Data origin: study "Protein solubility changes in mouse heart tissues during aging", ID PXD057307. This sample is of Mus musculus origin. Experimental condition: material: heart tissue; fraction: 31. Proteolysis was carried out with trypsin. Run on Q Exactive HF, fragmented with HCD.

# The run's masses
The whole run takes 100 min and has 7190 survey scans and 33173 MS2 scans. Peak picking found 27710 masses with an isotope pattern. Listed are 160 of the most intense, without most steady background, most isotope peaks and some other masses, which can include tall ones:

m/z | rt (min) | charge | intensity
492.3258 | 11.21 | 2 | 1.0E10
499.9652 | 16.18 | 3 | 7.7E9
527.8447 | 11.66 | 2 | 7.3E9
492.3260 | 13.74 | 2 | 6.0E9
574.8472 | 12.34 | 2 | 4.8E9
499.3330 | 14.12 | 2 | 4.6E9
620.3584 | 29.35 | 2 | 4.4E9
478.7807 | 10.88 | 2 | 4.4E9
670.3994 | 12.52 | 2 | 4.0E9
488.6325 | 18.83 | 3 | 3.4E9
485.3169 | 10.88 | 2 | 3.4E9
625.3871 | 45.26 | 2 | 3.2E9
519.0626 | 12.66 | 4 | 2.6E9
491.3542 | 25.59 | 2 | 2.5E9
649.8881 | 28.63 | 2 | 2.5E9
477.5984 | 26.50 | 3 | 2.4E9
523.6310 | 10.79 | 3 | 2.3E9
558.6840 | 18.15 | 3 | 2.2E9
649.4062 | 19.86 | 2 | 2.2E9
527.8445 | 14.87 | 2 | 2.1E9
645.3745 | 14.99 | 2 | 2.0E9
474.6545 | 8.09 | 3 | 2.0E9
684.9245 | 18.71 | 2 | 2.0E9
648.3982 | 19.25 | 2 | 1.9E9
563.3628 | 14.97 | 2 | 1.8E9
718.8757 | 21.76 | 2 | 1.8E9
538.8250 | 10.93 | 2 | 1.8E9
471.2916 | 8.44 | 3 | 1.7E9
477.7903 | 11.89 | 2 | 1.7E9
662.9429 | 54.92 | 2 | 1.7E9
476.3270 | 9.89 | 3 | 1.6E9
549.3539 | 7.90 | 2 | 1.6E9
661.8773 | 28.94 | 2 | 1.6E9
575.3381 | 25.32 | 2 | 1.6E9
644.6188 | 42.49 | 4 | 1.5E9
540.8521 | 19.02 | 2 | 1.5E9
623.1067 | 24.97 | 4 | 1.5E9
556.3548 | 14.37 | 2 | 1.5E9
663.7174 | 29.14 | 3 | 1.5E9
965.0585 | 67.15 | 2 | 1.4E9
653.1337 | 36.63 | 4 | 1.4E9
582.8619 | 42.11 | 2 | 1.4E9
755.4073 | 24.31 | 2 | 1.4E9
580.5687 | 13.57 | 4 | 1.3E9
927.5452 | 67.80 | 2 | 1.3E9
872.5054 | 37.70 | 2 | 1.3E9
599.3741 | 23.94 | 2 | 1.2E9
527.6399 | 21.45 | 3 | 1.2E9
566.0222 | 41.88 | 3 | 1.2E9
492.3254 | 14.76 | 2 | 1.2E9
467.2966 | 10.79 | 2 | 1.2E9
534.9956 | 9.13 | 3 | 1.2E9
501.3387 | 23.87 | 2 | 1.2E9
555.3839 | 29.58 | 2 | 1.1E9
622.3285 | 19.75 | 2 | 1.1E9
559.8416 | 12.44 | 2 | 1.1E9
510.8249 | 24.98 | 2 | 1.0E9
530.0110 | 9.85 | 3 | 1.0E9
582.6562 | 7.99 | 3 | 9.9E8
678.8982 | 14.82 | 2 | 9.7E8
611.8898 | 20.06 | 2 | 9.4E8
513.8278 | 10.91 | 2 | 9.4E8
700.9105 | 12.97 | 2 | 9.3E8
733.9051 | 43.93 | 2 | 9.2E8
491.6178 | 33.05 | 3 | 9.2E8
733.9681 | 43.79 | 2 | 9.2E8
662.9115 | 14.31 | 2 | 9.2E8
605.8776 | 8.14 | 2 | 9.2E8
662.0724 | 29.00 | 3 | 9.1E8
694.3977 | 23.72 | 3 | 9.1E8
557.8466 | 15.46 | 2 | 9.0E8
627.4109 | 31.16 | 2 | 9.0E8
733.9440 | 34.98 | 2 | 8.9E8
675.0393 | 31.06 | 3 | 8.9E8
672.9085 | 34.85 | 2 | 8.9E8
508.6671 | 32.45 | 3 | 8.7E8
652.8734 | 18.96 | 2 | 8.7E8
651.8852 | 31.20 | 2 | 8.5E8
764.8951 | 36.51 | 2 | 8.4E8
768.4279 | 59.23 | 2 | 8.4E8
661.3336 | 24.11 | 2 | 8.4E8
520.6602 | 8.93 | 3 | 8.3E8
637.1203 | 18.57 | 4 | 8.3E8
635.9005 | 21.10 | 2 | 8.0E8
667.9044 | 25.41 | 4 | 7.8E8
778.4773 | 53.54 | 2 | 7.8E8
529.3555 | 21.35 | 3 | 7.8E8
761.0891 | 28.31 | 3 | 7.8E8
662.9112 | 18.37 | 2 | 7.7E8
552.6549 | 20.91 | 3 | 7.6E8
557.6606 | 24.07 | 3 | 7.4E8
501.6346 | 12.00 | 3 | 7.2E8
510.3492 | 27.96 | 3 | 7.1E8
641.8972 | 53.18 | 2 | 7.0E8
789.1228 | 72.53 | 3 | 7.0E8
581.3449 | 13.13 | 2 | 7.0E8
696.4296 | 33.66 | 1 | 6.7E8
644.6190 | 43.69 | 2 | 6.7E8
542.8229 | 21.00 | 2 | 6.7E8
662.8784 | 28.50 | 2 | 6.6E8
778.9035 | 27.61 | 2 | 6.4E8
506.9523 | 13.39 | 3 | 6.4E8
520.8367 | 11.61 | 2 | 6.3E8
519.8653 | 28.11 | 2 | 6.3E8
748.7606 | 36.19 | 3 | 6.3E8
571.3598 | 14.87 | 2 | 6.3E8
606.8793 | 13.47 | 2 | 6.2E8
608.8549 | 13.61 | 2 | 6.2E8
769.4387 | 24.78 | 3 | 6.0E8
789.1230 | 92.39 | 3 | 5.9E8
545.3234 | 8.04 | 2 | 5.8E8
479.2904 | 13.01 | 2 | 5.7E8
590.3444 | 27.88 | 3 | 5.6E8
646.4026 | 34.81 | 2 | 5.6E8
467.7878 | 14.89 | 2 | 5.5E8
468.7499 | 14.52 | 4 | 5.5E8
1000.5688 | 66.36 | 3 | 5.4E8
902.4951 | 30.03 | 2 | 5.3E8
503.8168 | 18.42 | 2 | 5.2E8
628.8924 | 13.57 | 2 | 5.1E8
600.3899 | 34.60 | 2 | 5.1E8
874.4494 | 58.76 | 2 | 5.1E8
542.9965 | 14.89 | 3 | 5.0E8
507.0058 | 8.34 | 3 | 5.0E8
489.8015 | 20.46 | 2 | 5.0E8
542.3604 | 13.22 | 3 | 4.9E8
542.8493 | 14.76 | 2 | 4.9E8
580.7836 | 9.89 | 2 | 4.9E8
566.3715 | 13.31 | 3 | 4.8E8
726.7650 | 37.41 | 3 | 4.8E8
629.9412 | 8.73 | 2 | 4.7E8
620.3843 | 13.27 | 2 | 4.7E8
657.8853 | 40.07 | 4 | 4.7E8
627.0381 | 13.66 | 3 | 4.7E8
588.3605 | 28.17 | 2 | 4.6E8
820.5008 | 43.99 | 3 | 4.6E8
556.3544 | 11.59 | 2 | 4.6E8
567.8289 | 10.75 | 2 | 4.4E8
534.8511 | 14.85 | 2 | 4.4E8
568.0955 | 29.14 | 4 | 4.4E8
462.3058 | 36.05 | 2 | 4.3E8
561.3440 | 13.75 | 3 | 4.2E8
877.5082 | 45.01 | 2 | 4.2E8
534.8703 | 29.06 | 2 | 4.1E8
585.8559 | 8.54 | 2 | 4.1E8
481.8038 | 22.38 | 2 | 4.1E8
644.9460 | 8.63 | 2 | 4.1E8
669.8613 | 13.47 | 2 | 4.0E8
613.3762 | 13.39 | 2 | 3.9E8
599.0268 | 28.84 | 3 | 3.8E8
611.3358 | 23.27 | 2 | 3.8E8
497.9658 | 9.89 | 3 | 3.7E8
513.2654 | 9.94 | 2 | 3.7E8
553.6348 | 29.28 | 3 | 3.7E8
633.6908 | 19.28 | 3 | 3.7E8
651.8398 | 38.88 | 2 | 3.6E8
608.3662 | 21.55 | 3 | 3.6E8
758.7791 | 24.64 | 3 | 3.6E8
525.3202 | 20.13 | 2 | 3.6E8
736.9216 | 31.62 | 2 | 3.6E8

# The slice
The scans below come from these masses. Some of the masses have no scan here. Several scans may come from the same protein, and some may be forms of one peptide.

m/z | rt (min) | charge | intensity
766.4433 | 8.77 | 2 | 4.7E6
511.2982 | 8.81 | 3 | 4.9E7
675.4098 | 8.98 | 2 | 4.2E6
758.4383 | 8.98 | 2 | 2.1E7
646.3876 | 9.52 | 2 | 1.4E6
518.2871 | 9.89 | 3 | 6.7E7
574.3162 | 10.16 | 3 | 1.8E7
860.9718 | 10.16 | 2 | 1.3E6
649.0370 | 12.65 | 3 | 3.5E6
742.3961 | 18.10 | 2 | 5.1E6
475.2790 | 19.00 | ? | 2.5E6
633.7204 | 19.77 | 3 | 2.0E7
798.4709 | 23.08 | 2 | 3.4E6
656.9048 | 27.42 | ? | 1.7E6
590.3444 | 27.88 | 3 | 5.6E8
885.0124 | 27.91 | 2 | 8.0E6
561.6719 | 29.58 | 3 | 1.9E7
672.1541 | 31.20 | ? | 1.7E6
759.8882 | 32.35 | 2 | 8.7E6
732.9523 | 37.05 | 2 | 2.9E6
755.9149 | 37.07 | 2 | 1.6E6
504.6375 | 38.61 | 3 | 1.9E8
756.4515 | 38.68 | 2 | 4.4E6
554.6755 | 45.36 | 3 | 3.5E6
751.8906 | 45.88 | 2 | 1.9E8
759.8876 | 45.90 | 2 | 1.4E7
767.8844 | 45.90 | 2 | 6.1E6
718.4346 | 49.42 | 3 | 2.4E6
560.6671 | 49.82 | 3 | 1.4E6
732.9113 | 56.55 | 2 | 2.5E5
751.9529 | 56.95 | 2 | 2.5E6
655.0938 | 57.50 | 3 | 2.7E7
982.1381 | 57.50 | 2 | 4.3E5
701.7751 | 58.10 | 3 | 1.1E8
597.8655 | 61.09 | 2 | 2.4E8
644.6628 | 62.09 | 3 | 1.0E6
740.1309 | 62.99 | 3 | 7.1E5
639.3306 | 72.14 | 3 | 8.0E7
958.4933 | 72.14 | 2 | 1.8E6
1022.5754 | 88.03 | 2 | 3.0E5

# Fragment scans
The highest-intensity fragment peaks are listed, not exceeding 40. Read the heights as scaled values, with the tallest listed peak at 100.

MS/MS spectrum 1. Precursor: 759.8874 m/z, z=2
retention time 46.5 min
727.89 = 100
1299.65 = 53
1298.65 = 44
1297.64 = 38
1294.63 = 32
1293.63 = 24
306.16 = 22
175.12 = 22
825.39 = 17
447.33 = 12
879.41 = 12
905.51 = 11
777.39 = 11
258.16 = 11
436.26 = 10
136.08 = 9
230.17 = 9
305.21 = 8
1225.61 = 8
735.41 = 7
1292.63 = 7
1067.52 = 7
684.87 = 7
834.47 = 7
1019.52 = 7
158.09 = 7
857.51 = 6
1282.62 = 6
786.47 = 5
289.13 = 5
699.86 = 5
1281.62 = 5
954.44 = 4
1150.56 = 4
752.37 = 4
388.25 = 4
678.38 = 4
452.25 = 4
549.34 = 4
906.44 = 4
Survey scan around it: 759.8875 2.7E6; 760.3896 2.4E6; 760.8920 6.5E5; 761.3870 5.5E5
Fragment annotation: y1 175.12 | y2 306.16 | y7 825.39 | y8 954.44 | y9 1067.52 | b1 452.25 | y1-NH3 158.09 | y2-NH3 289.13 | b5-CH4SO 786.47 | b6-CH4SO 857.51 | p-CH4SO 2+ 727.89 | imm Y 136.08 | cleaved tag 305.21
Proposed peptide: [+304.2071]-M[+15.9949]IEGVAYEMR (80%); else [+304.2071]-MIEGVAYEM[+15.9949]R (20%)
The doubt is over which residue is modified.
From: Myosin-binding protein C, cardiac-type (Mybpc3, O70468)

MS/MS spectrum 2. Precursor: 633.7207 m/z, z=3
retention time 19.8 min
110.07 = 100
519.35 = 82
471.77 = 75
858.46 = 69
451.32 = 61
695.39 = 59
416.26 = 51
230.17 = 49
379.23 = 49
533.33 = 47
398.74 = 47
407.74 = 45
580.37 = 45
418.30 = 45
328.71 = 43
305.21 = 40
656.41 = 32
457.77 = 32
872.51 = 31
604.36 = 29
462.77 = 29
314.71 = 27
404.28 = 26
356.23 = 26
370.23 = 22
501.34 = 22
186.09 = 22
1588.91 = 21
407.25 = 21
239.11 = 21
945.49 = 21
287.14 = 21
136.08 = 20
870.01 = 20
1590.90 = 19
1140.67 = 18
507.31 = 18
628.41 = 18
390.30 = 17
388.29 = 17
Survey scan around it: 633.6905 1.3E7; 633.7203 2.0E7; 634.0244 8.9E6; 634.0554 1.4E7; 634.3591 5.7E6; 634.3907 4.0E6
Fragment annotation: y1 451.32 | b1 404.28 | b2 533.33 | b3 604.36 | b6 945.49 | cleaved tag 305.21
Proposed peptide: [+304.2071]-VEAPEDK[+304.2071]AK[+304.2071] (90%)
From: Heat shock 70 kDa protein 4L (Hspa4l, P48722)

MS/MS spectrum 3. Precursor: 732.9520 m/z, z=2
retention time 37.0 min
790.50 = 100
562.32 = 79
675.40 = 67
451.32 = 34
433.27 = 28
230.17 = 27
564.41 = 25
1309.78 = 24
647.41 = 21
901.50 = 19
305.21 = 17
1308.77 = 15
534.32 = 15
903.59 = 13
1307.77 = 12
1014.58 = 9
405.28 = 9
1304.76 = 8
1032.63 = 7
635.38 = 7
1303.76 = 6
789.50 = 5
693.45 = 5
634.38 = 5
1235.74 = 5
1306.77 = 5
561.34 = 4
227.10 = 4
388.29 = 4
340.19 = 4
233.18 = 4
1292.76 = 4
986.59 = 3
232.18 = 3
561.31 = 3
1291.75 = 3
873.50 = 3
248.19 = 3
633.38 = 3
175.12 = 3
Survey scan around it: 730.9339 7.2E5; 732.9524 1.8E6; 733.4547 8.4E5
Fragment annotation: y1 451.32 | y2 564.41 | y3 693.45 | y4 790.50 | y5 903.59 | y6 1032.63 | b1 433.27 | b2 562.32 | b3 675.40 | b5 901.50 | b6 1014.58 | a1 405.28 | a2 534.32 | a3 647.41 | a5 873.50 | a6 986.59 | internal PE 227.10 | internal ELP 340.19 | cleaved tag 305.21
Proposed peptide: [+304.2071]-QELPELK[+304.2071] (99%)
From: Glycerophosphocholine phosphodiesterase GPCPD1 (Gpcpd1, Q8C0L9)

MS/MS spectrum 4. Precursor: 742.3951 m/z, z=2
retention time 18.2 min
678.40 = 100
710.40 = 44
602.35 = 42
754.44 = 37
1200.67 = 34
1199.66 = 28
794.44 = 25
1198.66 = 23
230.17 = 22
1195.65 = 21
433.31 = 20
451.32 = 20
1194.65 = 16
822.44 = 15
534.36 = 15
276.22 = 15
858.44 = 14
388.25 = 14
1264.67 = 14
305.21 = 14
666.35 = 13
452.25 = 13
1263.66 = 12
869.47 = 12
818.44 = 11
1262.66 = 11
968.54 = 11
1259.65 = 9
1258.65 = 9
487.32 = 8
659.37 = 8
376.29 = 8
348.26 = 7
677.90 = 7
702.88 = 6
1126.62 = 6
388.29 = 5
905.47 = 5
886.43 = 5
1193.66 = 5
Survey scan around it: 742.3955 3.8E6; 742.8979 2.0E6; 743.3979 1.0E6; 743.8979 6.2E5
Fragment annotation: y1 451.32 | y4 818.44 | b1 452.25 | b3 666.35 | b5 886.43 | y1-H2O 433.31 | y2-CH4SO 534.36 | y4-CH4SO 754.44 | y5-CH4SO 869.47 | y6-CH4SO 968.54 | b2-CH4SO 487.32 | b3-CH4SO 602.35 | b4-CH4SO 659.37 | b5-CH4SO 822.44 | a5 858.44 | p-CH4SO 2+ 710.40 | cleaved tag 305.21
Proposed peptide: [+304.2071]-M[+15.9949]VDGYM[+15.9949]K[+304.2071] (90%)
From: Histone-lysine N-methyltransferase Smyd1 (Smyd1, P97443)

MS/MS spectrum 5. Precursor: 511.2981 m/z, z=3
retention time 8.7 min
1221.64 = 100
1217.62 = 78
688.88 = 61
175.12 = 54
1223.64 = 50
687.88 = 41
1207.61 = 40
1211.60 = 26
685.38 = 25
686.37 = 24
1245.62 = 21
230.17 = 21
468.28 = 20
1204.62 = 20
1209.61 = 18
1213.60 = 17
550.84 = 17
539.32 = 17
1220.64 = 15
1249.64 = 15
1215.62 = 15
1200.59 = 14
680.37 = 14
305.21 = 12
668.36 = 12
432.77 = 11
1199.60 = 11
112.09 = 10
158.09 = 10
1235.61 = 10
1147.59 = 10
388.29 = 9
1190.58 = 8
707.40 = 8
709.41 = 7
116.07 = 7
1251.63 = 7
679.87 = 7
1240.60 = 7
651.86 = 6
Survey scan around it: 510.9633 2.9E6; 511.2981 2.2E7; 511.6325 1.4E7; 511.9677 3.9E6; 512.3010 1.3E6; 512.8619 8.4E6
Fragment annotation: y1 175.12 | y4 2+ 432.77 | b1 468.28 | b2 539.32 | b3 668.36 | b4 2+ 550.84 | y1-NH3 158.09 | imm R-NH3 112.09 | cleaved tag 305.21
Proposed peptide: [+304.2071]-YAEK[+304.2071]QER (99%)
From: Calponin-1 (Cnn1, Q08091)

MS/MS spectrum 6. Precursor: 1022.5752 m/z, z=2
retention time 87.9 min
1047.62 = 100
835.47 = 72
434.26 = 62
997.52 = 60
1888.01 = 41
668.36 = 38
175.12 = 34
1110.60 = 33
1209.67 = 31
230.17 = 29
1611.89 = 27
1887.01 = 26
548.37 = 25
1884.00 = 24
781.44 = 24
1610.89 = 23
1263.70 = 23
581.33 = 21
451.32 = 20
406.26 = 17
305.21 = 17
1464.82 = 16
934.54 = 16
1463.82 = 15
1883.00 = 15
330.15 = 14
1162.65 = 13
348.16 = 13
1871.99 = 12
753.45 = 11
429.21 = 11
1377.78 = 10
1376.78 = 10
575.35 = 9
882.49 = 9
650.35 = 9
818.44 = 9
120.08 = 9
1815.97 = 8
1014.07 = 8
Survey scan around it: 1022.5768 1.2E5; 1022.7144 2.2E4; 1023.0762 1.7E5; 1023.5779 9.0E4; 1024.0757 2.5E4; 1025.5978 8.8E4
Fragment annotation: y1 175.12 | y5 575.35 | y7 835.47 | y8 934.54 | y9 1047.62 | y10 1162.65 | y11 1263.70 | y12 1376.78 | y13 1463.82 | y14 1610.89 | b1 434.26 | b2 581.33 | b3 668.36 | b4 781.44 | b5 882.49 | b6 997.52 | b7 1110.60 | b8 1209.67 | y7-NH3 818.44 | b3-H2O 650.35 | a1 406.26 | a4 753.45 | p-NH3 2+ 1014.07 | internal PYS-H2O 330.15 | internal PYS 348.16 | imm F 120.08 | cleaved tag 305.21 | y12 isotope 1377.78 | y13 isotope 1464.82 | y14 isotope 1611.89
Proposed peptide: [+304.2071]-EFSITDLVPYSVTLR (99%)
From: Heat shock 70 kDa protein 4L (Hspa4l, P48722)

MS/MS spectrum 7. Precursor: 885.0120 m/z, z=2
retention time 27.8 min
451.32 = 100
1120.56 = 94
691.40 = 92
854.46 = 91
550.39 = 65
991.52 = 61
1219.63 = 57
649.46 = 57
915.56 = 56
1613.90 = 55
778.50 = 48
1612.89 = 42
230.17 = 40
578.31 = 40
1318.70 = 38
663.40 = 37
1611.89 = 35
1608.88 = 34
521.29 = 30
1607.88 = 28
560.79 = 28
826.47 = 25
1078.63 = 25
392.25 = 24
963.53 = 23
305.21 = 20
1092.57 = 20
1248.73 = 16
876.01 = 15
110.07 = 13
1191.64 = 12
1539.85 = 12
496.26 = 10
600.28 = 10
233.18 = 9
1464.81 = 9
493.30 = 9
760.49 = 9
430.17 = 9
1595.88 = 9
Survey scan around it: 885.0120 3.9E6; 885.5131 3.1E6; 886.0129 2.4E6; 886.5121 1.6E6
Fragment annotation: y1 451.32 | y2 550.39 | y3 649.46 | y4 778.50 | y5 915.56 | y6 1078.63 | y8 1248.73 | b1 392.25 | b2 521.29 | b3 578.31 | b4 691.40 | b5 854.46 | b6 991.52 | b6 2+ 496.26 | b7 1120.56 | b7 2+ 560.79 | b8 1219.63 | b9 1318.70 | y4-H2O 760.49 | a2 493.30 | a4 663.40 | a5 826.47 | a6 963.53 | a7 1092.57 | a8 1191.64 | p-H2O 2+ 876.01 | internal YHE 430.17 | imm H 110.07 | cleaved tag 305.21
Proposed peptide: [+304.2071]-SEGLYHEVVK[+304.2071] (99%)
From: Histone-lysine N-methyltransferase Smyd1 (Smyd1, P97443)

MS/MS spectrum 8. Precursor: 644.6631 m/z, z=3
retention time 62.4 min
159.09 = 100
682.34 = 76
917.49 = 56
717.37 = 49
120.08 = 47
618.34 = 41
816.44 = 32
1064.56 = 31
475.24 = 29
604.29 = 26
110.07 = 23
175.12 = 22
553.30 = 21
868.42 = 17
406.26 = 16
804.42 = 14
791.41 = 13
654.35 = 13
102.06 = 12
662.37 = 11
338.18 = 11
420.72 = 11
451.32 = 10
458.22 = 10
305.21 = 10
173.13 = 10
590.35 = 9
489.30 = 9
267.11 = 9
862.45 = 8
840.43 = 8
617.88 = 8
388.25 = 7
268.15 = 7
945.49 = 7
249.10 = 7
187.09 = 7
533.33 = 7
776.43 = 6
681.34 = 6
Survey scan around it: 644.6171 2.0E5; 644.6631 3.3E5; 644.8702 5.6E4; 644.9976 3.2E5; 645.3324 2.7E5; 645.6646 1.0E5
Fragment annotation: y1 175.12 | y2 338.18 | y3 475.24 | y4 604.29 | y5 717.37 | y6 816.44 | y7 917.49 | y8 1064.56 | b1 406.26 | b2 553.30 | b3 682.34 | b4 868.42 | y3-NH3 458.22 | y10-H2O 2+ 681.34 | b2-CH4SO 489.30 | b3-CH4SO 618.34 | b4-CH4SO 804.42 | a3 654.35 | a4 840.43 | internal EH-H2O 249.10 | internal EH 267.11 | imm E 102.06 | imm H 110.07 | imm F 120.08 | imm W 159.09 | cleaved tag 305.21
Proposed peptide: [+304.2071]-TM[+15.9949]EWFTVLEHYR (99%)
From: Myosin-binding protein C, cardiac-type (Mybpc3, O70468)

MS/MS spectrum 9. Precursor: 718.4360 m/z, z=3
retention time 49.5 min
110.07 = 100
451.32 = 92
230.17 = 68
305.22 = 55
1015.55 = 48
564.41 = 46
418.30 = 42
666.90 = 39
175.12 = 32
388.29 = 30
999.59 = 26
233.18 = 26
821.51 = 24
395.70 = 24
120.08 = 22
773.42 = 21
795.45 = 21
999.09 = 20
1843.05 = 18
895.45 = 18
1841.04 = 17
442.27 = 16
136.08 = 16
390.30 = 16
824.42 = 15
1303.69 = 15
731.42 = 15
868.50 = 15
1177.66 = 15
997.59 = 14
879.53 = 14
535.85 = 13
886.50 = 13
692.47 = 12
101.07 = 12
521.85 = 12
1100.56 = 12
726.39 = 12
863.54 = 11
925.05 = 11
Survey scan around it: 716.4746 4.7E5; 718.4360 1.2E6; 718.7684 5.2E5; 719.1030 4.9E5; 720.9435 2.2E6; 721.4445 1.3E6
Fragment annotation: y1 451.32 | y2 564.41 | y3 692.47 | y4 821.51 | y8 1303.69 | y9 2+ 868.50 | b1 418.30 | b4 2+ 535.85 | b6 2+ 666.90 | b7 2+ 731.42 | b8 2+ 795.45 | a1 390.30 | imm Q 101.07 | imm F 120.08 | imm Y 136.08 | cleaved tag 305.22
Proposed peptide: [+304.2071]-IK[+304.2071]GYFDEQLK[+304.2071] (99%)
From: Large ribosomal subunit protein mL49 (Mrpl49, Q9CQ40)

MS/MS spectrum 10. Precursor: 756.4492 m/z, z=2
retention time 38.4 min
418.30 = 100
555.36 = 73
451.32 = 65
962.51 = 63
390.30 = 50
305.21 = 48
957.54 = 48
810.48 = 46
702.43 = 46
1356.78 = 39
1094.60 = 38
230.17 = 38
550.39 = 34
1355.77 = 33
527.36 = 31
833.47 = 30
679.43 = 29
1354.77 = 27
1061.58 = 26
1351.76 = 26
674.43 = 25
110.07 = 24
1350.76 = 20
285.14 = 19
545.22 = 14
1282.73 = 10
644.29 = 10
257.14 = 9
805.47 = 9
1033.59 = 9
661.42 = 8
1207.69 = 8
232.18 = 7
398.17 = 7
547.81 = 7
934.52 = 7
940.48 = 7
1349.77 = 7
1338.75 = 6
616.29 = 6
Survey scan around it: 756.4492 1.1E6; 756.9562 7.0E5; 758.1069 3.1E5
Fragment annotation: y1 451.32 | y2 550.39 | y3 679.43 | y4 810.48 | y5 957.54 | y6 1094.60 | y6 2+ 547.81 | b1 418.30 | b2 555.36 | b3 702.43 | b4 833.47 | b5 962.51 | b6 1061.58 | y3-H2O 661.42 | a1 390.30 | a2 527.36 | a3 674.43 | a4 805.47 | a5 934.52 | a6 1033.59 | internal HF-CO 257.14 | internal HF 285.14 | internal HFME 545.22 | imm H 110.07 | cleaved tag 305.21
Proposed peptide: [+304.2071]-LHFMEVK[+304.2071] (99%)
From: Myosin-binding protein C, cardiac-type (Mybpc3, O70468)

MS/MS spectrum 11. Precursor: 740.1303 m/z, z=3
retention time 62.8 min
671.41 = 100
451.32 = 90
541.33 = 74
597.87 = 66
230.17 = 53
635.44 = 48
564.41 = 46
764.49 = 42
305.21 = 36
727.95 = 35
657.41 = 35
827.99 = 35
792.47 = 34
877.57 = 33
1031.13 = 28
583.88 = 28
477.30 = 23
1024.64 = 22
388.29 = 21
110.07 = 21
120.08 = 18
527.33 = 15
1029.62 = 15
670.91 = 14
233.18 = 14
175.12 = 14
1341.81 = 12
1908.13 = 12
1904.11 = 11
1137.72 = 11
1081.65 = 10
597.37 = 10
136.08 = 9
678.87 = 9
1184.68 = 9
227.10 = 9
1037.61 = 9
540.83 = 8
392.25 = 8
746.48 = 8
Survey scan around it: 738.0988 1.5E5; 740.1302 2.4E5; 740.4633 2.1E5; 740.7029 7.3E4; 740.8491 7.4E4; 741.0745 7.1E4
Fragment annotation: y1 451.32 | y2 564.41 | y3 635.44 | y4 764.49 | y5 877.57 | y6 1024.64 | y7 1137.72 | b1 392.25 | b3 2+ 477.30 | b4 1081.65 | b4 2+ 541.33 | b5 2+ 597.87 | b6 1341.81 | b6 2+ 671.41 | b7 2+ 727.95 | b8 2+ 792.47 | b9 2+ 827.99 | y4-H2O 746.48 | imm F 120.08 | cleaved tag 305.21
Proposed peptide: [+304.2071]-SK[+304.2071]EQLFLEALK[+304.2071] (99%)
From: IgG receptor FcRn large subunit p51 (Fcgrt, Q61559)

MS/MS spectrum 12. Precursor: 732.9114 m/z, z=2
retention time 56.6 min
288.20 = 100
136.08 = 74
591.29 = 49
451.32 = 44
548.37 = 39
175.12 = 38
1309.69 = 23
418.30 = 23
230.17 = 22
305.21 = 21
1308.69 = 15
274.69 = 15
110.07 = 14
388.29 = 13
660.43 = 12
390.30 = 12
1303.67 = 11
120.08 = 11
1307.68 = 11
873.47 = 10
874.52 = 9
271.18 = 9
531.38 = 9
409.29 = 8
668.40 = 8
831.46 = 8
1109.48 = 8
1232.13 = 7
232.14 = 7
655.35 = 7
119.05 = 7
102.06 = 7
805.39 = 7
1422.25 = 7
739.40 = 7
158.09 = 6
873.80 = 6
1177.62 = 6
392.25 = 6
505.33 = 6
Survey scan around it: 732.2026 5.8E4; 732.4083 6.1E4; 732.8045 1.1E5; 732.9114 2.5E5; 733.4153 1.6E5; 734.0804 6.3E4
Fragment annotation: y1 175.12 | y2 288.20 | y5 591.29 | y7 805.39 | b1 418.30 | b2 531.38 | b3 660.43 | b5 874.52 | b8 1177.62 | y1-NH3 158.09 | y2-NH3 271.18 | a1 390.30 | imm E 102.06 | cleaved tag 305.21
Proposed peptide: [+304.2071]-IIEVDGMDLR (99%)
From: Multiple PDZ domain protein (Mpdz, Q8VBX6)

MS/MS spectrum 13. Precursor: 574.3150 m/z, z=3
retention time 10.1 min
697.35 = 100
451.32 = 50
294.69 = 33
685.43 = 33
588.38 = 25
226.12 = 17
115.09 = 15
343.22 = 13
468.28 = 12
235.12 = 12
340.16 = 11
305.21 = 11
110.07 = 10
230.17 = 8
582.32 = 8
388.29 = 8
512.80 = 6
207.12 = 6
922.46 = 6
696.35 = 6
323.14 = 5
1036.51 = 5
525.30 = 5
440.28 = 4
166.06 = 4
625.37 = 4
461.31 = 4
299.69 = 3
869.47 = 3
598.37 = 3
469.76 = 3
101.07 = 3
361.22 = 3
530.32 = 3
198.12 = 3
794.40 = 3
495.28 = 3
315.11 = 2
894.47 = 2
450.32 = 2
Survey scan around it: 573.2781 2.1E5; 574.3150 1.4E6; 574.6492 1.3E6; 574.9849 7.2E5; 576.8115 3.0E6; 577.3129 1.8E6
Fragment annotation: y1 451.32 | y2 588.38 | y2 2+ 294.69 | y3 685.43 | y3 2+ 343.22 | y6 2+ 512.80 | b1 468.28 | b2 525.30 | b3 582.32 | b4 697.35 | b5 794.40 | b6 922.46 | b7 1036.51 | a1 440.28 | a6 894.47 | internal PQ-CO 198.12 | internal PH-CO 207.12 | internal PQ 226.12 | internal PH 235.12 | internal PQN 340.16 | imm Q 101.07 | imm H 110.07 | cleaved tag 305.21
Proposed peptide: [+304.2071]-YGGDPQNPHK[+304.2071] (99%)
From: Large ribosomal subunit protein uL30m (Mrpl30, Q9D7N6)

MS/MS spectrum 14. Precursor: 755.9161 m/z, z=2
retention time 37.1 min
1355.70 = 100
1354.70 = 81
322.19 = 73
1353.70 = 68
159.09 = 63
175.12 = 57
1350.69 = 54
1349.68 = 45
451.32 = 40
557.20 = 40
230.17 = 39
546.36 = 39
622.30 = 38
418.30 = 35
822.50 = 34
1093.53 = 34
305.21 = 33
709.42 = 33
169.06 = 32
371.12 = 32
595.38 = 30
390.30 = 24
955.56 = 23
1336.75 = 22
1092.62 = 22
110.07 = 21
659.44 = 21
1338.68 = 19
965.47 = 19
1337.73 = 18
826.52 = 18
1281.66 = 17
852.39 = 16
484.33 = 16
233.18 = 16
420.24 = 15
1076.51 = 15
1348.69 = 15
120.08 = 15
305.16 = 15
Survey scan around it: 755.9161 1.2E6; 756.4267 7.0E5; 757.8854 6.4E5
Fragment annotation: y1 175.12 | y2 322.19 | y5 622.30 | y7 852.39 | y8 965.47 | y9 1093.53 | b1 418.30 | b2 546.36 | b3 659.44 | y2-NH3 305.16 | y9-NH3 1076.51 | a1 390.30 | imm F 120.08 | cleaved tag 305.21
Proposed peptide: [+304.2071]-LQITENGEFR (99%)
From: Disabled homolog 2-interacting protein (Dab2ip, Q3UHC7) (or a close relative)

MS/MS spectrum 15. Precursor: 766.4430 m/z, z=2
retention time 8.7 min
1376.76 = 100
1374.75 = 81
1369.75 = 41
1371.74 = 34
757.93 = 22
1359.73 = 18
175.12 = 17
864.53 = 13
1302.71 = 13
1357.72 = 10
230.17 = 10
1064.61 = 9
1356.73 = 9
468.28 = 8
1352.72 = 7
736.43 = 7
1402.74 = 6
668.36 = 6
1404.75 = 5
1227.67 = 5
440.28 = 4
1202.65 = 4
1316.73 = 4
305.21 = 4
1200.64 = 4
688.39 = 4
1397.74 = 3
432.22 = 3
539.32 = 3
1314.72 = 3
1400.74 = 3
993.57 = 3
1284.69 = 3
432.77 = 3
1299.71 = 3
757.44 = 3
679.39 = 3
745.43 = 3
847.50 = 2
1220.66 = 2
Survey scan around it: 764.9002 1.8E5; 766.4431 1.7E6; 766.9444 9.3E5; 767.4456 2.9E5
The same neutral mass as scan 5, in a different charge state and at about the same time. The peaks in common include scan 5's b1, b2, b3, y1 and y4 2+.
Fragment annotation: y1 175.12 | y3 432.22 | y4 864.53 | y4 2+ 432.77 | y5 993.57 | y6 1064.61 | b1 468.28 | b2 539.32 | b3 668.36 | b6 2+ 679.39 | y4-NH3 847.50 | a1 440.28 | p-H2O 2+ 757.44 | p-NH3 2+ 757.93 | cleaved tag 305.21
Proposed peptide: [+304.2071]-YAEK[+304.2071]QER (99%)
From: Calponin-1 (Cnn1, Q08091)

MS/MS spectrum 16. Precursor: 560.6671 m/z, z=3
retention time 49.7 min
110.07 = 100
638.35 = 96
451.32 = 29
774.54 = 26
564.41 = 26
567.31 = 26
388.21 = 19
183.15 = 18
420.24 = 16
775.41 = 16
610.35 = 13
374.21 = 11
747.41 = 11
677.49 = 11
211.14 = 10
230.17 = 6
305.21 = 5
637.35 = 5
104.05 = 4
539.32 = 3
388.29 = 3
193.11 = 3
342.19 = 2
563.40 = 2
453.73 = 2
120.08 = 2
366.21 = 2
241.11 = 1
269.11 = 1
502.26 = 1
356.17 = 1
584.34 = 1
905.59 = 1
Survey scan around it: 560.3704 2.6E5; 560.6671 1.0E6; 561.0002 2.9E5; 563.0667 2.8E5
Fragment annotation: y1 451.32 | y2 564.41 | y3 677.49 | y4 774.54 | y5 905.59 | b1 420.24 | b2 567.31 | b3 638.35 | b4 775.41 | b4 2+ 388.21 | b5 2+ 453.73 | b6 2+ 502.26 | a2 539.32 | a3 610.35 | a4 747.41 | internal PL-CO 183.15 | internal PL 211.14 | internal HM-CO 241.11 | internal HM 269.11 | internal MPL 342.19 | internal FAH 356.17 | imm M 104.05 | imm H 110.07 | imm F 120.08 | cleaved tag 305.21
Proposed peptide: [+304.2071]-DFAHMPLLK[+304.2071] (99%)
From: Sterol 26-hydroxylase, mitochondrial (Cyp27a1, Q9DBG1)

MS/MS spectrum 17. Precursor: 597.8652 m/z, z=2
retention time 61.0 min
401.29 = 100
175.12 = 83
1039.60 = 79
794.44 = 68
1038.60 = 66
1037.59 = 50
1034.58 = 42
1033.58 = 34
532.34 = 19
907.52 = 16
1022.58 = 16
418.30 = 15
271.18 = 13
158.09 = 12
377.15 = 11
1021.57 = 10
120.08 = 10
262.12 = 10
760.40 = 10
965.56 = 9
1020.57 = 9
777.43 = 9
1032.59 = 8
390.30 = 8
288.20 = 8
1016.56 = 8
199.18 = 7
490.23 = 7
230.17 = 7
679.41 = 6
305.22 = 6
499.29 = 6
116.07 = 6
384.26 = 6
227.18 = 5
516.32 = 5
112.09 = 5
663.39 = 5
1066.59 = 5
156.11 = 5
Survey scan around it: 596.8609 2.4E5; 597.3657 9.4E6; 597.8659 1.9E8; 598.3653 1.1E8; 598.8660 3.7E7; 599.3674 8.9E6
Fragment annotation: y1 175.12 | y2 288.20 | y3 401.29 | y4 516.32 | y5 663.39 | y6 777.43 | b1 418.30 | b2 532.34 | b3 679.41 | b4 794.44 | b5 907.52 | y1-NH3 158.09 | y2-NH3 271.18 | y3-NH3 384.26 | y4-NH3 499.29 | y6-NH3 760.40 | a1 390.30 | internal LL-CO 199.18 | internal LL 227.18 | internal NF 262.12 | internal NFD 377.15 | internal NFDL 490.23 | imm R-NH3 112.09 | imm F 120.08 | cleaved tag 305.22
Proposed peptide: [+304.2071]-LNFDLLR (99%)
From: Myosin-binding protein C, cardiac-type (Mybpc3, O70468)

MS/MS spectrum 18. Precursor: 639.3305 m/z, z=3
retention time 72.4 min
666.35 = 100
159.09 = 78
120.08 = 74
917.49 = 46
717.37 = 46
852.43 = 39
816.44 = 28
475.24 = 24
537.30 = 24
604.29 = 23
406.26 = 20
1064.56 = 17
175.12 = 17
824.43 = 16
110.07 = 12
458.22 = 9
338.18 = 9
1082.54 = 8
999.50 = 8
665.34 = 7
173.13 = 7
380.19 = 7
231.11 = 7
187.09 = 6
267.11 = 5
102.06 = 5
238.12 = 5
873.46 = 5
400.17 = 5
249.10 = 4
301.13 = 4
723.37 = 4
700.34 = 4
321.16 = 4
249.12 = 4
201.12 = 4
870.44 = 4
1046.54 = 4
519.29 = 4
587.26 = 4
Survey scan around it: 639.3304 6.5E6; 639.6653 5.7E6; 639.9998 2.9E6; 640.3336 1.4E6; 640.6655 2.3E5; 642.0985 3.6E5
Relative to scan 8, this peptide measures about 16.00 Da lighter. Recurring here: scan 8's y1, y2, y3, y4, y5, y6, y7 and y8. Moved by the same mass: that scan's b2 to 537.30, b3 to 666.35, b4 to 852.43.
Fragment annotation: y1 175.12 | y2 338.18 | y3 475.24 | y3 2+ 238.12 | y4 604.29 | y5 717.37 | y6 816.44 | y7 917.49 | y8 1064.56 | b1 406.26 | b2 537.30 | b3 666.35 | b4 852.43 | b5 999.50 | y2-NH3 321.16 | y3-NH3 458.22 | y4-NH3 587.26 | y5-NH3 700.34 | y8-H2O 1046.54 | b2-H2O 519.29 | b6-H2O 1082.54 | a4 824.43 | internal TV-CO 173.13 | internal TV 201.12 | internal FT-H2O 231.11 | internal EH-H2O 249.10 | internal FT 249.12 | internal EH 267.11 | internal HY 301.13 | internal LEH 380.19 | imm E 102.06 | imm H 110.07 | imm F 120.08 | imm W 159.09
Proposed peptide: [+304.2071]-TMEWFTVLEHYR (99%)
From: Myosin-binding protein C, cardiac-type (Mybpc3, O70468)

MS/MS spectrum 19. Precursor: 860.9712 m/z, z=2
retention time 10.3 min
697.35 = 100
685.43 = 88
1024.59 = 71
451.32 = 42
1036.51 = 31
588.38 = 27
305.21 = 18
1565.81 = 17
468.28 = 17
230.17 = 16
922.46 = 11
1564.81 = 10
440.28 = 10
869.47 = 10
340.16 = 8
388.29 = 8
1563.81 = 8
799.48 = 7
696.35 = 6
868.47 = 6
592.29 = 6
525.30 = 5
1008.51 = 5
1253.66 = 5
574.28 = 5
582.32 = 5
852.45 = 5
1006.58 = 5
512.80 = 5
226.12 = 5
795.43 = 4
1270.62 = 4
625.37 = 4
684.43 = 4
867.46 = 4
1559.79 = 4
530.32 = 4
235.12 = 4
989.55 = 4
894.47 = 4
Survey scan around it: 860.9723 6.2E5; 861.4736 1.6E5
The same neutral mass as scan 13, at another charge and at about the same time. The peaks in common include scan 13's b3, b4, b6, b7, y1, y2, y3 and y6 2+.
Fragment annotation: y1 451.32 | y2 588.38 | y3 685.43 | y4 799.48 | y6 1024.59 | y6 2+ 512.80 | y9 1253.66 | b1 468.28 | b2 525.30 | b3 582.32 | b4 697.35 | b6 922.46 | b7 1036.51 | b9 1270.62 | a1 440.28 | a6 894.47 | a7 1008.51 | p-NH3 2+ 852.45 | internal PQ 226.12 | internal PH 235.12 | internal PQN 340.16 | internal PQNPH 574.28 | cleaved tag 305.21
Proposed peptide: [+304.2071]-YGGDPQNPHK[+304.2071] (99%)
From: Large ribosomal subunit protein uL30m (Mrpl30, Q9D7N6)

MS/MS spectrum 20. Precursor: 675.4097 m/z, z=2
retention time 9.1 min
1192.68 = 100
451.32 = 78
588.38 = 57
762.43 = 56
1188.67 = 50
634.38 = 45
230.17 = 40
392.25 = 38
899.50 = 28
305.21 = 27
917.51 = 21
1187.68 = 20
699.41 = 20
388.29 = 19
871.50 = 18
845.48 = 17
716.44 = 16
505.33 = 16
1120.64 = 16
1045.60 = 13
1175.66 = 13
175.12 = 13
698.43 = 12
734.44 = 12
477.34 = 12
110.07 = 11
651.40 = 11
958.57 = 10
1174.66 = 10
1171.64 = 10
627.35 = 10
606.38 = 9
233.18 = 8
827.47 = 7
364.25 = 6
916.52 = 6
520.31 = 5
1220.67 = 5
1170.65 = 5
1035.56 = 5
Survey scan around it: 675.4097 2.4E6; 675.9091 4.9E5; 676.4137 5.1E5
Fragment annotation: y1 451.32 | y2 588.38 | y6 958.57 | b1 392.25 | b3 520.31 | b5 762.43 | b6 899.50 | y3-H2O 699.41 | a1 364.25 | a5 734.44 | a6 871.50 | imm H 110.07 | cleaved tag 305.21
Proposed peptide: [+304.2071]-SGAIEHK[+304.2071] (50%); else [+304.2071]-SIAADHK[+304.2071] (10%); else another sequence or form (40%)

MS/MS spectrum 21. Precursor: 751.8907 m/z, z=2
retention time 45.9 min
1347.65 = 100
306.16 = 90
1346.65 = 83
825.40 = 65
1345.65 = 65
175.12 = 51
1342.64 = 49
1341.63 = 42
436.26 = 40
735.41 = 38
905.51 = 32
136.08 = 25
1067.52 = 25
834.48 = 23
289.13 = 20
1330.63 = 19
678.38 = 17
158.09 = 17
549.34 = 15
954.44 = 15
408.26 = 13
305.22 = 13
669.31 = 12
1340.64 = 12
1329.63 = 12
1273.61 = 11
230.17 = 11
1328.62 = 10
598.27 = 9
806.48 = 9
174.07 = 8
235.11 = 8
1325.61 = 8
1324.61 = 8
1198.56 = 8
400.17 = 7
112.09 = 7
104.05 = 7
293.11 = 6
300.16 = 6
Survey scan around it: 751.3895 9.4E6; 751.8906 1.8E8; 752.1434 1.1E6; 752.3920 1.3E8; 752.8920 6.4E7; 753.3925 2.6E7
Fragment annotation: y1 175.12 | y2 306.16 | y4 598.27 | y5 669.31 | y7 825.40 | y8 954.44 | y9 1067.52 | b1 436.26 | b2 549.34 | b3 678.38 | b4 735.41 | b5 834.48 | b6 905.51 | y1-NH3 158.09 | y2-NH3 289.13 | a1 408.26 | a5 806.48 | internal AY 235.11 | internal YE 293.11 | internal IEG 300.16 | imm M 104.05 | imm R-NH3 112.09 | imm Y 136.08 | cleaved tag 305.22
Proposed peptide: [+304.2071]-MIEGVAYEMR (99%)
From: Myosin-binding protein C, cardiac-type (Mybpc3, O70468)

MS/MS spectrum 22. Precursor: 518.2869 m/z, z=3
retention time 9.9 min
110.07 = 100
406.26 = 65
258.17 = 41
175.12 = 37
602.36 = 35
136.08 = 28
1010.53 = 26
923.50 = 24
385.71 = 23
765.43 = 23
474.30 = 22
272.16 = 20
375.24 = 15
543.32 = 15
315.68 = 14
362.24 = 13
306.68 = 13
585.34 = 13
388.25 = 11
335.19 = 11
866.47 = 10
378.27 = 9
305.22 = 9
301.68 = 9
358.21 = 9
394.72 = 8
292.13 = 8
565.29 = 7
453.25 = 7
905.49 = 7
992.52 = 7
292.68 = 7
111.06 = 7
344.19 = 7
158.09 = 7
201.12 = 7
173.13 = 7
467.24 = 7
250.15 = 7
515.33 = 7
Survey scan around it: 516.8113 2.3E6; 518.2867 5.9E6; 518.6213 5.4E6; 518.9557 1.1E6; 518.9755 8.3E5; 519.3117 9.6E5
Fragment annotation: y1 175.12 | y3 375.24 | y4 474.30 | y5 602.36 | y5 2+ 301.68 | y6 765.43 | y7 866.47 | y8 923.50 | y9 1010.53 | b1 406.26 | b2 543.32 | b2 2+ 272.16 | b3 2+ 315.68 | b4 2+ 344.19 | b5 2+ 394.72 | y1-NH3 158.09 | y3-NH3 358.21 | y5-NH3 585.34 | y5-H2O 2+ 292.68 | y8-H2O 905.49 | y8-H2O 2+ 453.25 | y9-H2O 992.52 | y10-H2O 2+ 565.29 | b3-H2O 2+ 306.68 | b4-H2O 2+ 335.19 | b5-H2O 2+ 385.71 | b6-H2O 2+ 467.24 | a1 378.27 | a2 515.33 | internal VT-CO 173.13 | internal VT 201.12 | internal YQ 292.13 | imm H 110.07 | imm Y 136.08 | cleaved tag 305.22
Proposed peptide: [+304.2071]-THSGTYQVTVR (99%)
From: Myosin-binding protein C, cardiac-type (Mybpc3, O70468)

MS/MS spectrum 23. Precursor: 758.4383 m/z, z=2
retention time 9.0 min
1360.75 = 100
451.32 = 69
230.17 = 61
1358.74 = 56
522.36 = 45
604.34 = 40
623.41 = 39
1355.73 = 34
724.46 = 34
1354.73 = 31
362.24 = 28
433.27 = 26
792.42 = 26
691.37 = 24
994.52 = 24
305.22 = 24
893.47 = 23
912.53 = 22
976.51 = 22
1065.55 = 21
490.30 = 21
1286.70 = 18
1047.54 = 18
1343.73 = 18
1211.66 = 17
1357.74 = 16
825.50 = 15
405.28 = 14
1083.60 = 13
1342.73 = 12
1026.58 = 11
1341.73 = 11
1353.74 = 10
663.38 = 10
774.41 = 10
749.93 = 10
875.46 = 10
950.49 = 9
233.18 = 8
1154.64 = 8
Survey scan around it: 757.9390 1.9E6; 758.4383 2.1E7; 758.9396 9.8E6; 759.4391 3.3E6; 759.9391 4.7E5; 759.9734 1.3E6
Fragment annotation: y1 451.32 | y2 522.36 | y3 623.41 | y4 724.46 | y5 825.50 | y6 912.53 | y7 1026.58 | y8 1083.60 | y9 1154.64 | b1 362.24 | b2 433.27 | b3 490.30 | b4 604.34 | b5 691.37 | b6 792.42 | b7 893.47 | b8 994.52 | b9 1065.55 | b6-H2O 774.41 | b7-H2O 875.46 | b8-H2O 976.51 | b9-H2O 1047.54 | a2 405.28 | a5 663.38 | p-NH3 2+ 749.93 | cleaved tag 305.22
Proposed peptide: [+304.2071]-GAGNSTTTAK[+304.2071] (99%)
From: Glycerophosphocholine phosphodiesterase GPCPD1 (Gpcpd1, Q8C0L9)

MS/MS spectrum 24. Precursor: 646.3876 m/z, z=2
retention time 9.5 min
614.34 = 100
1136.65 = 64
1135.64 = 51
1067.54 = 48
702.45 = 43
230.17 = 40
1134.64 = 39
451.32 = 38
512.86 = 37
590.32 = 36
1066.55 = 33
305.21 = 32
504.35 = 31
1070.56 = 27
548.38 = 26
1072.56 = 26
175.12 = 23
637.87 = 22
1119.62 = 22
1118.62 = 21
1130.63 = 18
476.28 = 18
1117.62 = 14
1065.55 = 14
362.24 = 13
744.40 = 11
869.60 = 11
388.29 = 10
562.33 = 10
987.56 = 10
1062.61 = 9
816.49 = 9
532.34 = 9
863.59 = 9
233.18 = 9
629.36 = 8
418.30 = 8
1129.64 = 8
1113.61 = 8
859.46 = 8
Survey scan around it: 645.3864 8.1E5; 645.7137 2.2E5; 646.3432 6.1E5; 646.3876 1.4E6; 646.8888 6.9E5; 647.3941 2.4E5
Fragment annotation: y1 451.32 | y2 548.38 | y4 702.45 | y5 816.49 | b1 362.24 | b2 476.28 | b3 590.32 | b5 744.40 | a3 562.33 | p-NH3 2+ 637.87 | cleaved tag 305.21
Proposed peptide: [+304.2071]-GNNGPPK[+304.2071] (98%)
From: Protein PRRC2C (Prrc2c, Q3TLH4)

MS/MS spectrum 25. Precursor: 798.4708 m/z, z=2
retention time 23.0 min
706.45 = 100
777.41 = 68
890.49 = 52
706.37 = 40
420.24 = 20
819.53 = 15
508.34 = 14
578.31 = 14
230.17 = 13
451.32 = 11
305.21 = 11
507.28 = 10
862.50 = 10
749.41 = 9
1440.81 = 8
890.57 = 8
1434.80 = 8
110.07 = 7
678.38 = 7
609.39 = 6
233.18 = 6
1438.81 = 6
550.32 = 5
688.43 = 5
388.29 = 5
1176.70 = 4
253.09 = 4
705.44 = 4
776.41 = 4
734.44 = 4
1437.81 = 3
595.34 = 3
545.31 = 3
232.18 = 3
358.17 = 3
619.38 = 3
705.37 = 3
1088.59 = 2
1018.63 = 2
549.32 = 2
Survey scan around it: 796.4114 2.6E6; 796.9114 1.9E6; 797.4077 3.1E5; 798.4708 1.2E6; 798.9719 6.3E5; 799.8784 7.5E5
Fragment annotation: y1 451.32 | y2 508.34 | y3 609.39 | y4 706.45 | y5 819.53 | y6 890.57 | y7 1018.63 | y9 1176.70 | b1 420.24 | b2 507.28 | b3 578.31 | b4 706.37 | b5 777.41 | b6 890.49 | b8 1088.59 | y4-H2O 688.43 | a3 550.32 | a4 678.38 | a5 749.41 | a6 862.50 | internal SAQA 358.17 | cleaved tag 305.21
Proposed peptide: [+304.2071]-DSAQALPTGK[+304.2071] (99%)
From: Epsin-3 (Epn3, Q91W69)

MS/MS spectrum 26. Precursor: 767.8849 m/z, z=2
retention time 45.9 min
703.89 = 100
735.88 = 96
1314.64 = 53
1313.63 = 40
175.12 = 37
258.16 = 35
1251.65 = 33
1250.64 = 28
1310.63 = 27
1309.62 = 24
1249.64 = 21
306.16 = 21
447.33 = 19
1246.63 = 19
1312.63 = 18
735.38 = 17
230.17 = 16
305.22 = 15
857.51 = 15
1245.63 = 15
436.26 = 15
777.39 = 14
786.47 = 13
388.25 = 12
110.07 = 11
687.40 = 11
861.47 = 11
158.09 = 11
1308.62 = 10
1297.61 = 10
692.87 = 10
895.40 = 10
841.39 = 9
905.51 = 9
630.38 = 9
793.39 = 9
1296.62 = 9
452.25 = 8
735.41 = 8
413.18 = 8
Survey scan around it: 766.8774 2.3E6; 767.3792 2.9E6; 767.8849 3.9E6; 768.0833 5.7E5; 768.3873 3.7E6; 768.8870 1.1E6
Fragment annotation: y1 175.12 | y7 841.39 | b1 452.25 | y1-NH3 158.09 | y2-CH4SO 258.16 | y7-CH4SO 777.39 | b3-CH4SO 630.38 | b4-CH4SO 687.40 | b5-CH4SO 786.47 | b6-CH4SO 857.51 | p-CH4SO 2+ 735.88 | cleaved tag 305.22
Proposed peptide: [+304.2071]-M[+15.9949]IEGVAYEM[+15.9949]R (90%)
From: Myosin-binding protein C, cardiac-type (Mybpc3, O70468)

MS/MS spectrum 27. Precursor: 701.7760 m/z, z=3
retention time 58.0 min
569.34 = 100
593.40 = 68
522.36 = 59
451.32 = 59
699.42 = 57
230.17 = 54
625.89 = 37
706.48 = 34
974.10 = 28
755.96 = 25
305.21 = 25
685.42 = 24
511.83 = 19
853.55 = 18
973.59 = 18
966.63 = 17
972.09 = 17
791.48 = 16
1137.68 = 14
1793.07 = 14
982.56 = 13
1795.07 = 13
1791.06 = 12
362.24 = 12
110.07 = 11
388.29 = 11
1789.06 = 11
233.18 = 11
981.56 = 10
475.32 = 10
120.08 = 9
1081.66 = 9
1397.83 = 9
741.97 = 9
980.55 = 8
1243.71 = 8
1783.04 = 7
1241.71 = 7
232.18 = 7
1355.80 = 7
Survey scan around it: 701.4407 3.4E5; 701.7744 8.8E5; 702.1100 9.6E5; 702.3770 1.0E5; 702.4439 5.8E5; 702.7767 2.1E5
Fragment annotation: y1 451.32 | y2 522.36 | y3 593.40 | y4 706.48 | y5 853.55 | y6 966.63 | y7 1081.66 | b1 362.24 | b2 475.32 | b4 2+ 511.83 | b5 1137.68 | b5 2+ 569.34 | b6 2+ 625.89 | b7 1397.83 | b7 2+ 699.42 | b8 2+ 755.96 | b9 2+ 791.48 | imm F 120.08 | cleaved tag 305.21
Proposed peptide: [+304.2071]-GLK[+304.2071]DDLFLAAK[+304.2071] (99%)
From: Histone-lysine N-methyltransferase Smyd1 (Smyd1, P97443)

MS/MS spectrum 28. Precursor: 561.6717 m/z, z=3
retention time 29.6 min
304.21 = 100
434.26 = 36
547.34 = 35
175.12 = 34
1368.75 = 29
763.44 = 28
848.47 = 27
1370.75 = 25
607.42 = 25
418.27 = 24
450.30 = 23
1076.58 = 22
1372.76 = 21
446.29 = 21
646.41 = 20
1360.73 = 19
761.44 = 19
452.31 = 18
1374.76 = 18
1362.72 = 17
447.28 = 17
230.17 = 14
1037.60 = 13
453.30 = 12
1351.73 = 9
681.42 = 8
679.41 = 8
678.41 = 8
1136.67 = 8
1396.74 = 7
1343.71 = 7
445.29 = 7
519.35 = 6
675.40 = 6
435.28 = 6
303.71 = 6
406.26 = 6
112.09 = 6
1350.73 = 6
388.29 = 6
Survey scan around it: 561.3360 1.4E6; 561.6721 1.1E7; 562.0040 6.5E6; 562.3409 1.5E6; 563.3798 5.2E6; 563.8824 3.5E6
Fragment annotation: y1 175.12 | y2 607.42 | y2 2+ 304.21 | y4 2+ 418.27 | y6 1037.60 | y7 1136.67 | b1 434.26 | b2 547.34 | b3 646.41 | b5 848.47 | b7 1076.58 | a1 406.26 | a2 519.35 | imm R-NH3 112.09
Proposed peptide: [+304.2071]-ELVSDLDK[+304.2071]R (99%)
From: Serine protease inhibitor A3N (Serpina3n, Q91WP6)

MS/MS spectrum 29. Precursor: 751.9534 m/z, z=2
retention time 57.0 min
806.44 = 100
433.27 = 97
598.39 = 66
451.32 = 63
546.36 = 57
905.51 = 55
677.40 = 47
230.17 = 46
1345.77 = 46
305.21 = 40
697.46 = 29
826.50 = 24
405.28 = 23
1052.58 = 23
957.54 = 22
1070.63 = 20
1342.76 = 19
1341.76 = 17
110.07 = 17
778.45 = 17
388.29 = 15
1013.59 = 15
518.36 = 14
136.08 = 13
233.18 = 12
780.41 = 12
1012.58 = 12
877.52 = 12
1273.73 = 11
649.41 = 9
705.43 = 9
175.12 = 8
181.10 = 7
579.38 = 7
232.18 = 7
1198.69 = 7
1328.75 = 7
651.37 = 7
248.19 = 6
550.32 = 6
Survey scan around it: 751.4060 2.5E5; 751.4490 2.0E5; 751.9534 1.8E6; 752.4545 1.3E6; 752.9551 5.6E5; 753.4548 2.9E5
Fragment annotation: y1 451.32 | y2 598.39 | y3 697.46 | y4 826.50 | y5 957.54 | y6 1070.63 | b1 433.27 | b2 546.36 | b3 677.40 | b4 806.44 | b5 905.51 | b6 1052.58 | a1 405.28 | a2 518.36 | a3 649.41 | a4 778.45 | a5 877.52 | cleaved tag 305.21
Proposed peptide: [+304.2071]-QLMEVFK[+304.2071] (99%)
From: Antithrombin-III (Serpinc1, P32261)

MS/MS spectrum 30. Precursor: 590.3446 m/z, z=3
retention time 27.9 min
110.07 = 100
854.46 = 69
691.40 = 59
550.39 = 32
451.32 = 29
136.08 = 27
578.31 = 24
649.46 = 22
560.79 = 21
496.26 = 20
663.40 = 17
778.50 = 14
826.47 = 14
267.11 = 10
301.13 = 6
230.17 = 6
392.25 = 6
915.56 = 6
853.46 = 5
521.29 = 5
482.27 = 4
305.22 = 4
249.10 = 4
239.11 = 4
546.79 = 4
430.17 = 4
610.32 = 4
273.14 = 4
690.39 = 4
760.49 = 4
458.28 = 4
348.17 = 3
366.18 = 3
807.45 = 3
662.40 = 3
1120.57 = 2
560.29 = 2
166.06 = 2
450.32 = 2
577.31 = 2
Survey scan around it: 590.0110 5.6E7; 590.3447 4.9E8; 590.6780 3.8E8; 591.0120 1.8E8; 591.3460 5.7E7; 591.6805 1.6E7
Same neutral mass as scan 7, at another charge and at about the same time. The peaks in common include that scan's b6 2+, b7, b7 2+, y1, y2, y3, y4 and y5.
Fragment annotation: y1 451.32 | y2 550.39 | y3 649.46 | y4 778.50 | y5 915.56 | y5 2+ 458.28 | b1 392.25 | b2 521.29 | b3 578.31 | b4 691.40 | b5 854.46 | b6 2+ 496.26 | b7 1120.57 | b7 2+ 560.79 | b8 2+ 610.32 | y4-H2O 760.49 | a4 663.40 | a5 826.47 | internal HE-CO 239.11 | internal HE-H2O 249.10 | internal HE 267.11 | internal YH-CO 273.14 | internal YH 301.13 | internal HEV-H2O 348.17 | internal HEV 366.18 | internal YHE 430.17 | imm H 110.07 | imm Y 136.08 | cleaved tag 305.22
Proposed peptide: [+304.2071]-SEGLYHEVVK[+304.2071] (99%)
From: Histone-lysine N-methyltransferase Smyd1 (Smyd1, P97443)

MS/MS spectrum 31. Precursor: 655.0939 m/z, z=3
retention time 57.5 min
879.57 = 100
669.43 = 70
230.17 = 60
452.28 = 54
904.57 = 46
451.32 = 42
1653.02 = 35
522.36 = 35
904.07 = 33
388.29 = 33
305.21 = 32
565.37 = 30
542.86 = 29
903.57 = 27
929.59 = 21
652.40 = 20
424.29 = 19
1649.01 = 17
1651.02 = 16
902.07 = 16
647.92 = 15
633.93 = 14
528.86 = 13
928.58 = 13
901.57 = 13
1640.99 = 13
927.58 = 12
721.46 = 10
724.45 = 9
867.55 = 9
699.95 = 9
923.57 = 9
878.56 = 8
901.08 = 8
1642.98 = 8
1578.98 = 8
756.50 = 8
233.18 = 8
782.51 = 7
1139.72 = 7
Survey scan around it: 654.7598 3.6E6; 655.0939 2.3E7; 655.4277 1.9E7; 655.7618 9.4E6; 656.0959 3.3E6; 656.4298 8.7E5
Fragment annotation: y1 451.32 | y2 522.36 | y3 669.43 | y4 782.51 | y5 879.57 | y7 2+ 699.95 | y8 2+ 756.50 | b1 452.28 | b2 565.37 | b3 652.40 | b4 2+ 542.86 | b6 2+ 647.92 | b7 2+ 721.46 | a1 424.29 | cleaved tag 305.21
Proposed peptide: [+304.2071]-FLSK[+304.2071]PIFAK[+304.2071] (99%)
From: Glutathione S-transferase Mu 2 (Gstm2, P15626)

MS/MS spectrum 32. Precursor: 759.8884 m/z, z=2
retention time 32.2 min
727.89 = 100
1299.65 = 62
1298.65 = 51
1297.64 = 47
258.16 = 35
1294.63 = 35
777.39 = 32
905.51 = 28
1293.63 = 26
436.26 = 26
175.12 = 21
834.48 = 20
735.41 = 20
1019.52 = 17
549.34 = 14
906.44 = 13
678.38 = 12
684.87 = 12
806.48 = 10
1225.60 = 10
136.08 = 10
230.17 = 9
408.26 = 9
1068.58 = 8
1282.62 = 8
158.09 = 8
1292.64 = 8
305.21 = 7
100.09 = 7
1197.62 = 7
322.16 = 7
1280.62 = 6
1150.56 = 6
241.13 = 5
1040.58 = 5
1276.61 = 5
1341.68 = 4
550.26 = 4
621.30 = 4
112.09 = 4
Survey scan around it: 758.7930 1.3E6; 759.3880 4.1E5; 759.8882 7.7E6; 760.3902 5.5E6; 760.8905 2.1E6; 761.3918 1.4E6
Compared with scan 21, this peptide measures about 16.00 Da heavier. Shared peaks include that scan's b1, b2, b3, b4, b5, b6 and y1. Moved by the same mass: scan 21's y2 to 322.16.
Fragment annotation: y1 175.12 | y2 322.16 | b1 436.26 | b2 549.34 | b3 678.38 | b4 735.41 | b5 834.48 | b6 905.51 | b7 1068.58 | b8 1197.62 | y1-NH3 158.09 | y2-CH4SO 258.16 | y4-CH4SO 550.26 | y5-CH4SO 621.30 | y7-CH4SO 777.39 | y8-CH4SO 906.44 | y9-CH4SO 1019.52 | a1 408.26 | a5 806.48 | a7 1040.58 | p-CH4SO 2+ 727.89 | imm R-NH3 112.09 | imm Y 136.08 | cleaved tag 305.21
Proposed peptide: [+304.2071]-MIEGVAYEM[+15.9949]R (99%)
From: Myosin-binding protein C, cardiac-type (Mybpc3, O70468)

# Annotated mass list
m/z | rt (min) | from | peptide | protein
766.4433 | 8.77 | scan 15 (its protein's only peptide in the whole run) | [+304.2071]-YAEK[+304.2071]QER | Cnn1 (rests on one peptide)
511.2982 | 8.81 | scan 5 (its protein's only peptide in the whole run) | [+304.2071]-YAEK[+304.2071]QER | Cnn1 (rests on one peptide)
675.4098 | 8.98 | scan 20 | [+304.2071]-SGAIEHK[+304.2071] (uncertain) | -
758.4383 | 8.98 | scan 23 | [+304.2071]-GAGNSTTTAK[+304.2071] | Gpcpd1
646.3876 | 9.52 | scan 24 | [+304.2071]-GNNGPPK[+304.2071] | Prrc2c
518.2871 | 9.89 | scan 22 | [+304.2071]-THSGTYQVTVR | Mybpc3
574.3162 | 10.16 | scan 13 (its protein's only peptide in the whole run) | [+304.2071]-YGGDPQNPHK[+304.2071] | Mrpl30 (rests on one peptide)
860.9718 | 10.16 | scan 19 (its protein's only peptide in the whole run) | [+304.2071]-YGGDPQNPHK[+304.2071] | Mrpl30 (rests on one peptide)
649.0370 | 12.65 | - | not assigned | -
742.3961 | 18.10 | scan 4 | [+304.2071]-M[+15.9949]VDGYM[+15.9949]K[+304.2071] | Smyd1
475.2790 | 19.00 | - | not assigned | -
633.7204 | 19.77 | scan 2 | [+304.2071]-VEAPEDK[+304.2071]AK[+304.2071] | Hspa4l
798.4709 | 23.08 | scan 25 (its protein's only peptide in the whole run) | [+304.2071]-DSAQALPTGK[+304.2071] | Epn3 (rests on one peptide)
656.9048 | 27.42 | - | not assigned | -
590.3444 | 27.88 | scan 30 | [+304.2071]-SEGLYHEVVK[+304.2071] | Smyd1
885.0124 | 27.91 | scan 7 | [+304.2071]-SEGLYHEVVK[+304.2071] | Smyd1
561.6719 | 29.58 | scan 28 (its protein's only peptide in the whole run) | [+304.2071]-ELVSDLDK[+304.2071]R | Serpina3n (rests on one peptide)
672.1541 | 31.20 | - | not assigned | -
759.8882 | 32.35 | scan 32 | [+304.2071]-MIEGVAYEM[+15.9949]R | Mybpc3
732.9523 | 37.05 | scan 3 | [+304.2071]-QELPELK[+304.2071] | Gpcpd1
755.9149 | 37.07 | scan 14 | [+304.2071]-LQITENGEFR | Dab2ip (or a close relative)
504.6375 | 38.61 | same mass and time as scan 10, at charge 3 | [+304.2071]-LHFMEVK[+304.2071] | Mybpc3
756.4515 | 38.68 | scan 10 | [+304.2071]-LHFMEVK[+304.2071] | Mybpc3
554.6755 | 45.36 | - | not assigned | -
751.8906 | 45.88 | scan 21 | [+304.2071]-MIEGVAYEMR | Mybpc3
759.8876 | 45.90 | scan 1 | [+304.2071]-M[+15.9949]IEGVAYEMR (site uncertain) | Mybpc3
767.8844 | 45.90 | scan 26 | [+304.2071]-M[+15.9949]IEGVAYEM[+15.9949]R | Mybpc3
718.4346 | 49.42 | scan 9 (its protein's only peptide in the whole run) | [+304.2071]-IK[+304.2071]GYFDEQLK[+304.2071] | Mrpl49 (rests on one peptide)
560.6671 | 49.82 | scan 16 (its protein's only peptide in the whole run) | [+304.2071]-DFAHMPLLK[+304.2071] | Cyp27a1 (rests on one peptide)
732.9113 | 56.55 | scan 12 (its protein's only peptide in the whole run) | [+304.2071]-IIEVDGMDLR | Mpdz (rests on one peptide)
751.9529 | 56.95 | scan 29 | [+304.2071]-QLMEVFK[+304.2071] | Serpinc1
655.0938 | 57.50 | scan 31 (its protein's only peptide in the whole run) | [+304.2071]-FLSK[+304.2071]PIFAK[+304.2071] | Gstm2 (rests on one peptide)
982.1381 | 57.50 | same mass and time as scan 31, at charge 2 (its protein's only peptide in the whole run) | [+304.2071]-FLSK[+304.2071]PIFAK[+304.2071] | Gstm2 (rests on one peptide)
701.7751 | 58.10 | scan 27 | [+304.2071]-GLK[+304.2071]DDLFLAAK[+304.2071] | Smyd1
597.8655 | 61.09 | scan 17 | [+304.2071]-LNFDLLR | Mybpc3
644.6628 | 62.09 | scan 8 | [+304.2071]-TM[+15.9949]EWFTVLEHYR | Mybpc3
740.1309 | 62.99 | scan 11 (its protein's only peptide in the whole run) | [+304.2071]-SK[+304.2071]EQLFLEALK[+304.2071] | Fcgrt (rests on one peptide)
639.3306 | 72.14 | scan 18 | [+304.2071]-TMEWFTVLEHYR | Mybpc3
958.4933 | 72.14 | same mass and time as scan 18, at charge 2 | [+304.2071]-TMEWFTVLEHYR | Mybpc3
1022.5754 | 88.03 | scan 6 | [+304.2071]-EFSITDLVPYSVTLR | Hspa4l

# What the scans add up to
- Scans 1, 8, 10, 17, 18, 21, 22, 26 and 32: 5 peptides of Myosin-binding protein C, cardiac-type (Mybpc3, O70468). These scans cover residues 625-631, 817-823, 832-841, 1034-1044 and 1105-1116 of its 1270 residues.
- Scans 2 and 6: 2 peptides of Heat shock 70 kDa protein 4L (Hspa4l, P48722). These scans cover residues 391-405 and 793-801 of its 838 residues.
- Scans 3 and 23: 2 peptides of Glycerophosphocholine phosphodiesterase GPCPD1 (Gpcpd1, Q8C0L9). These scans cover residues 328-337 and 635-641 of its 675 residues.
- Scans 4, 7, 27 and 30: 3 peptides of Histone-lysine N-methyltransferase Smyd1 (Smyd1, P97443). These scans cover residues 282-292, 321-330 and 377-383 of its 490 residues.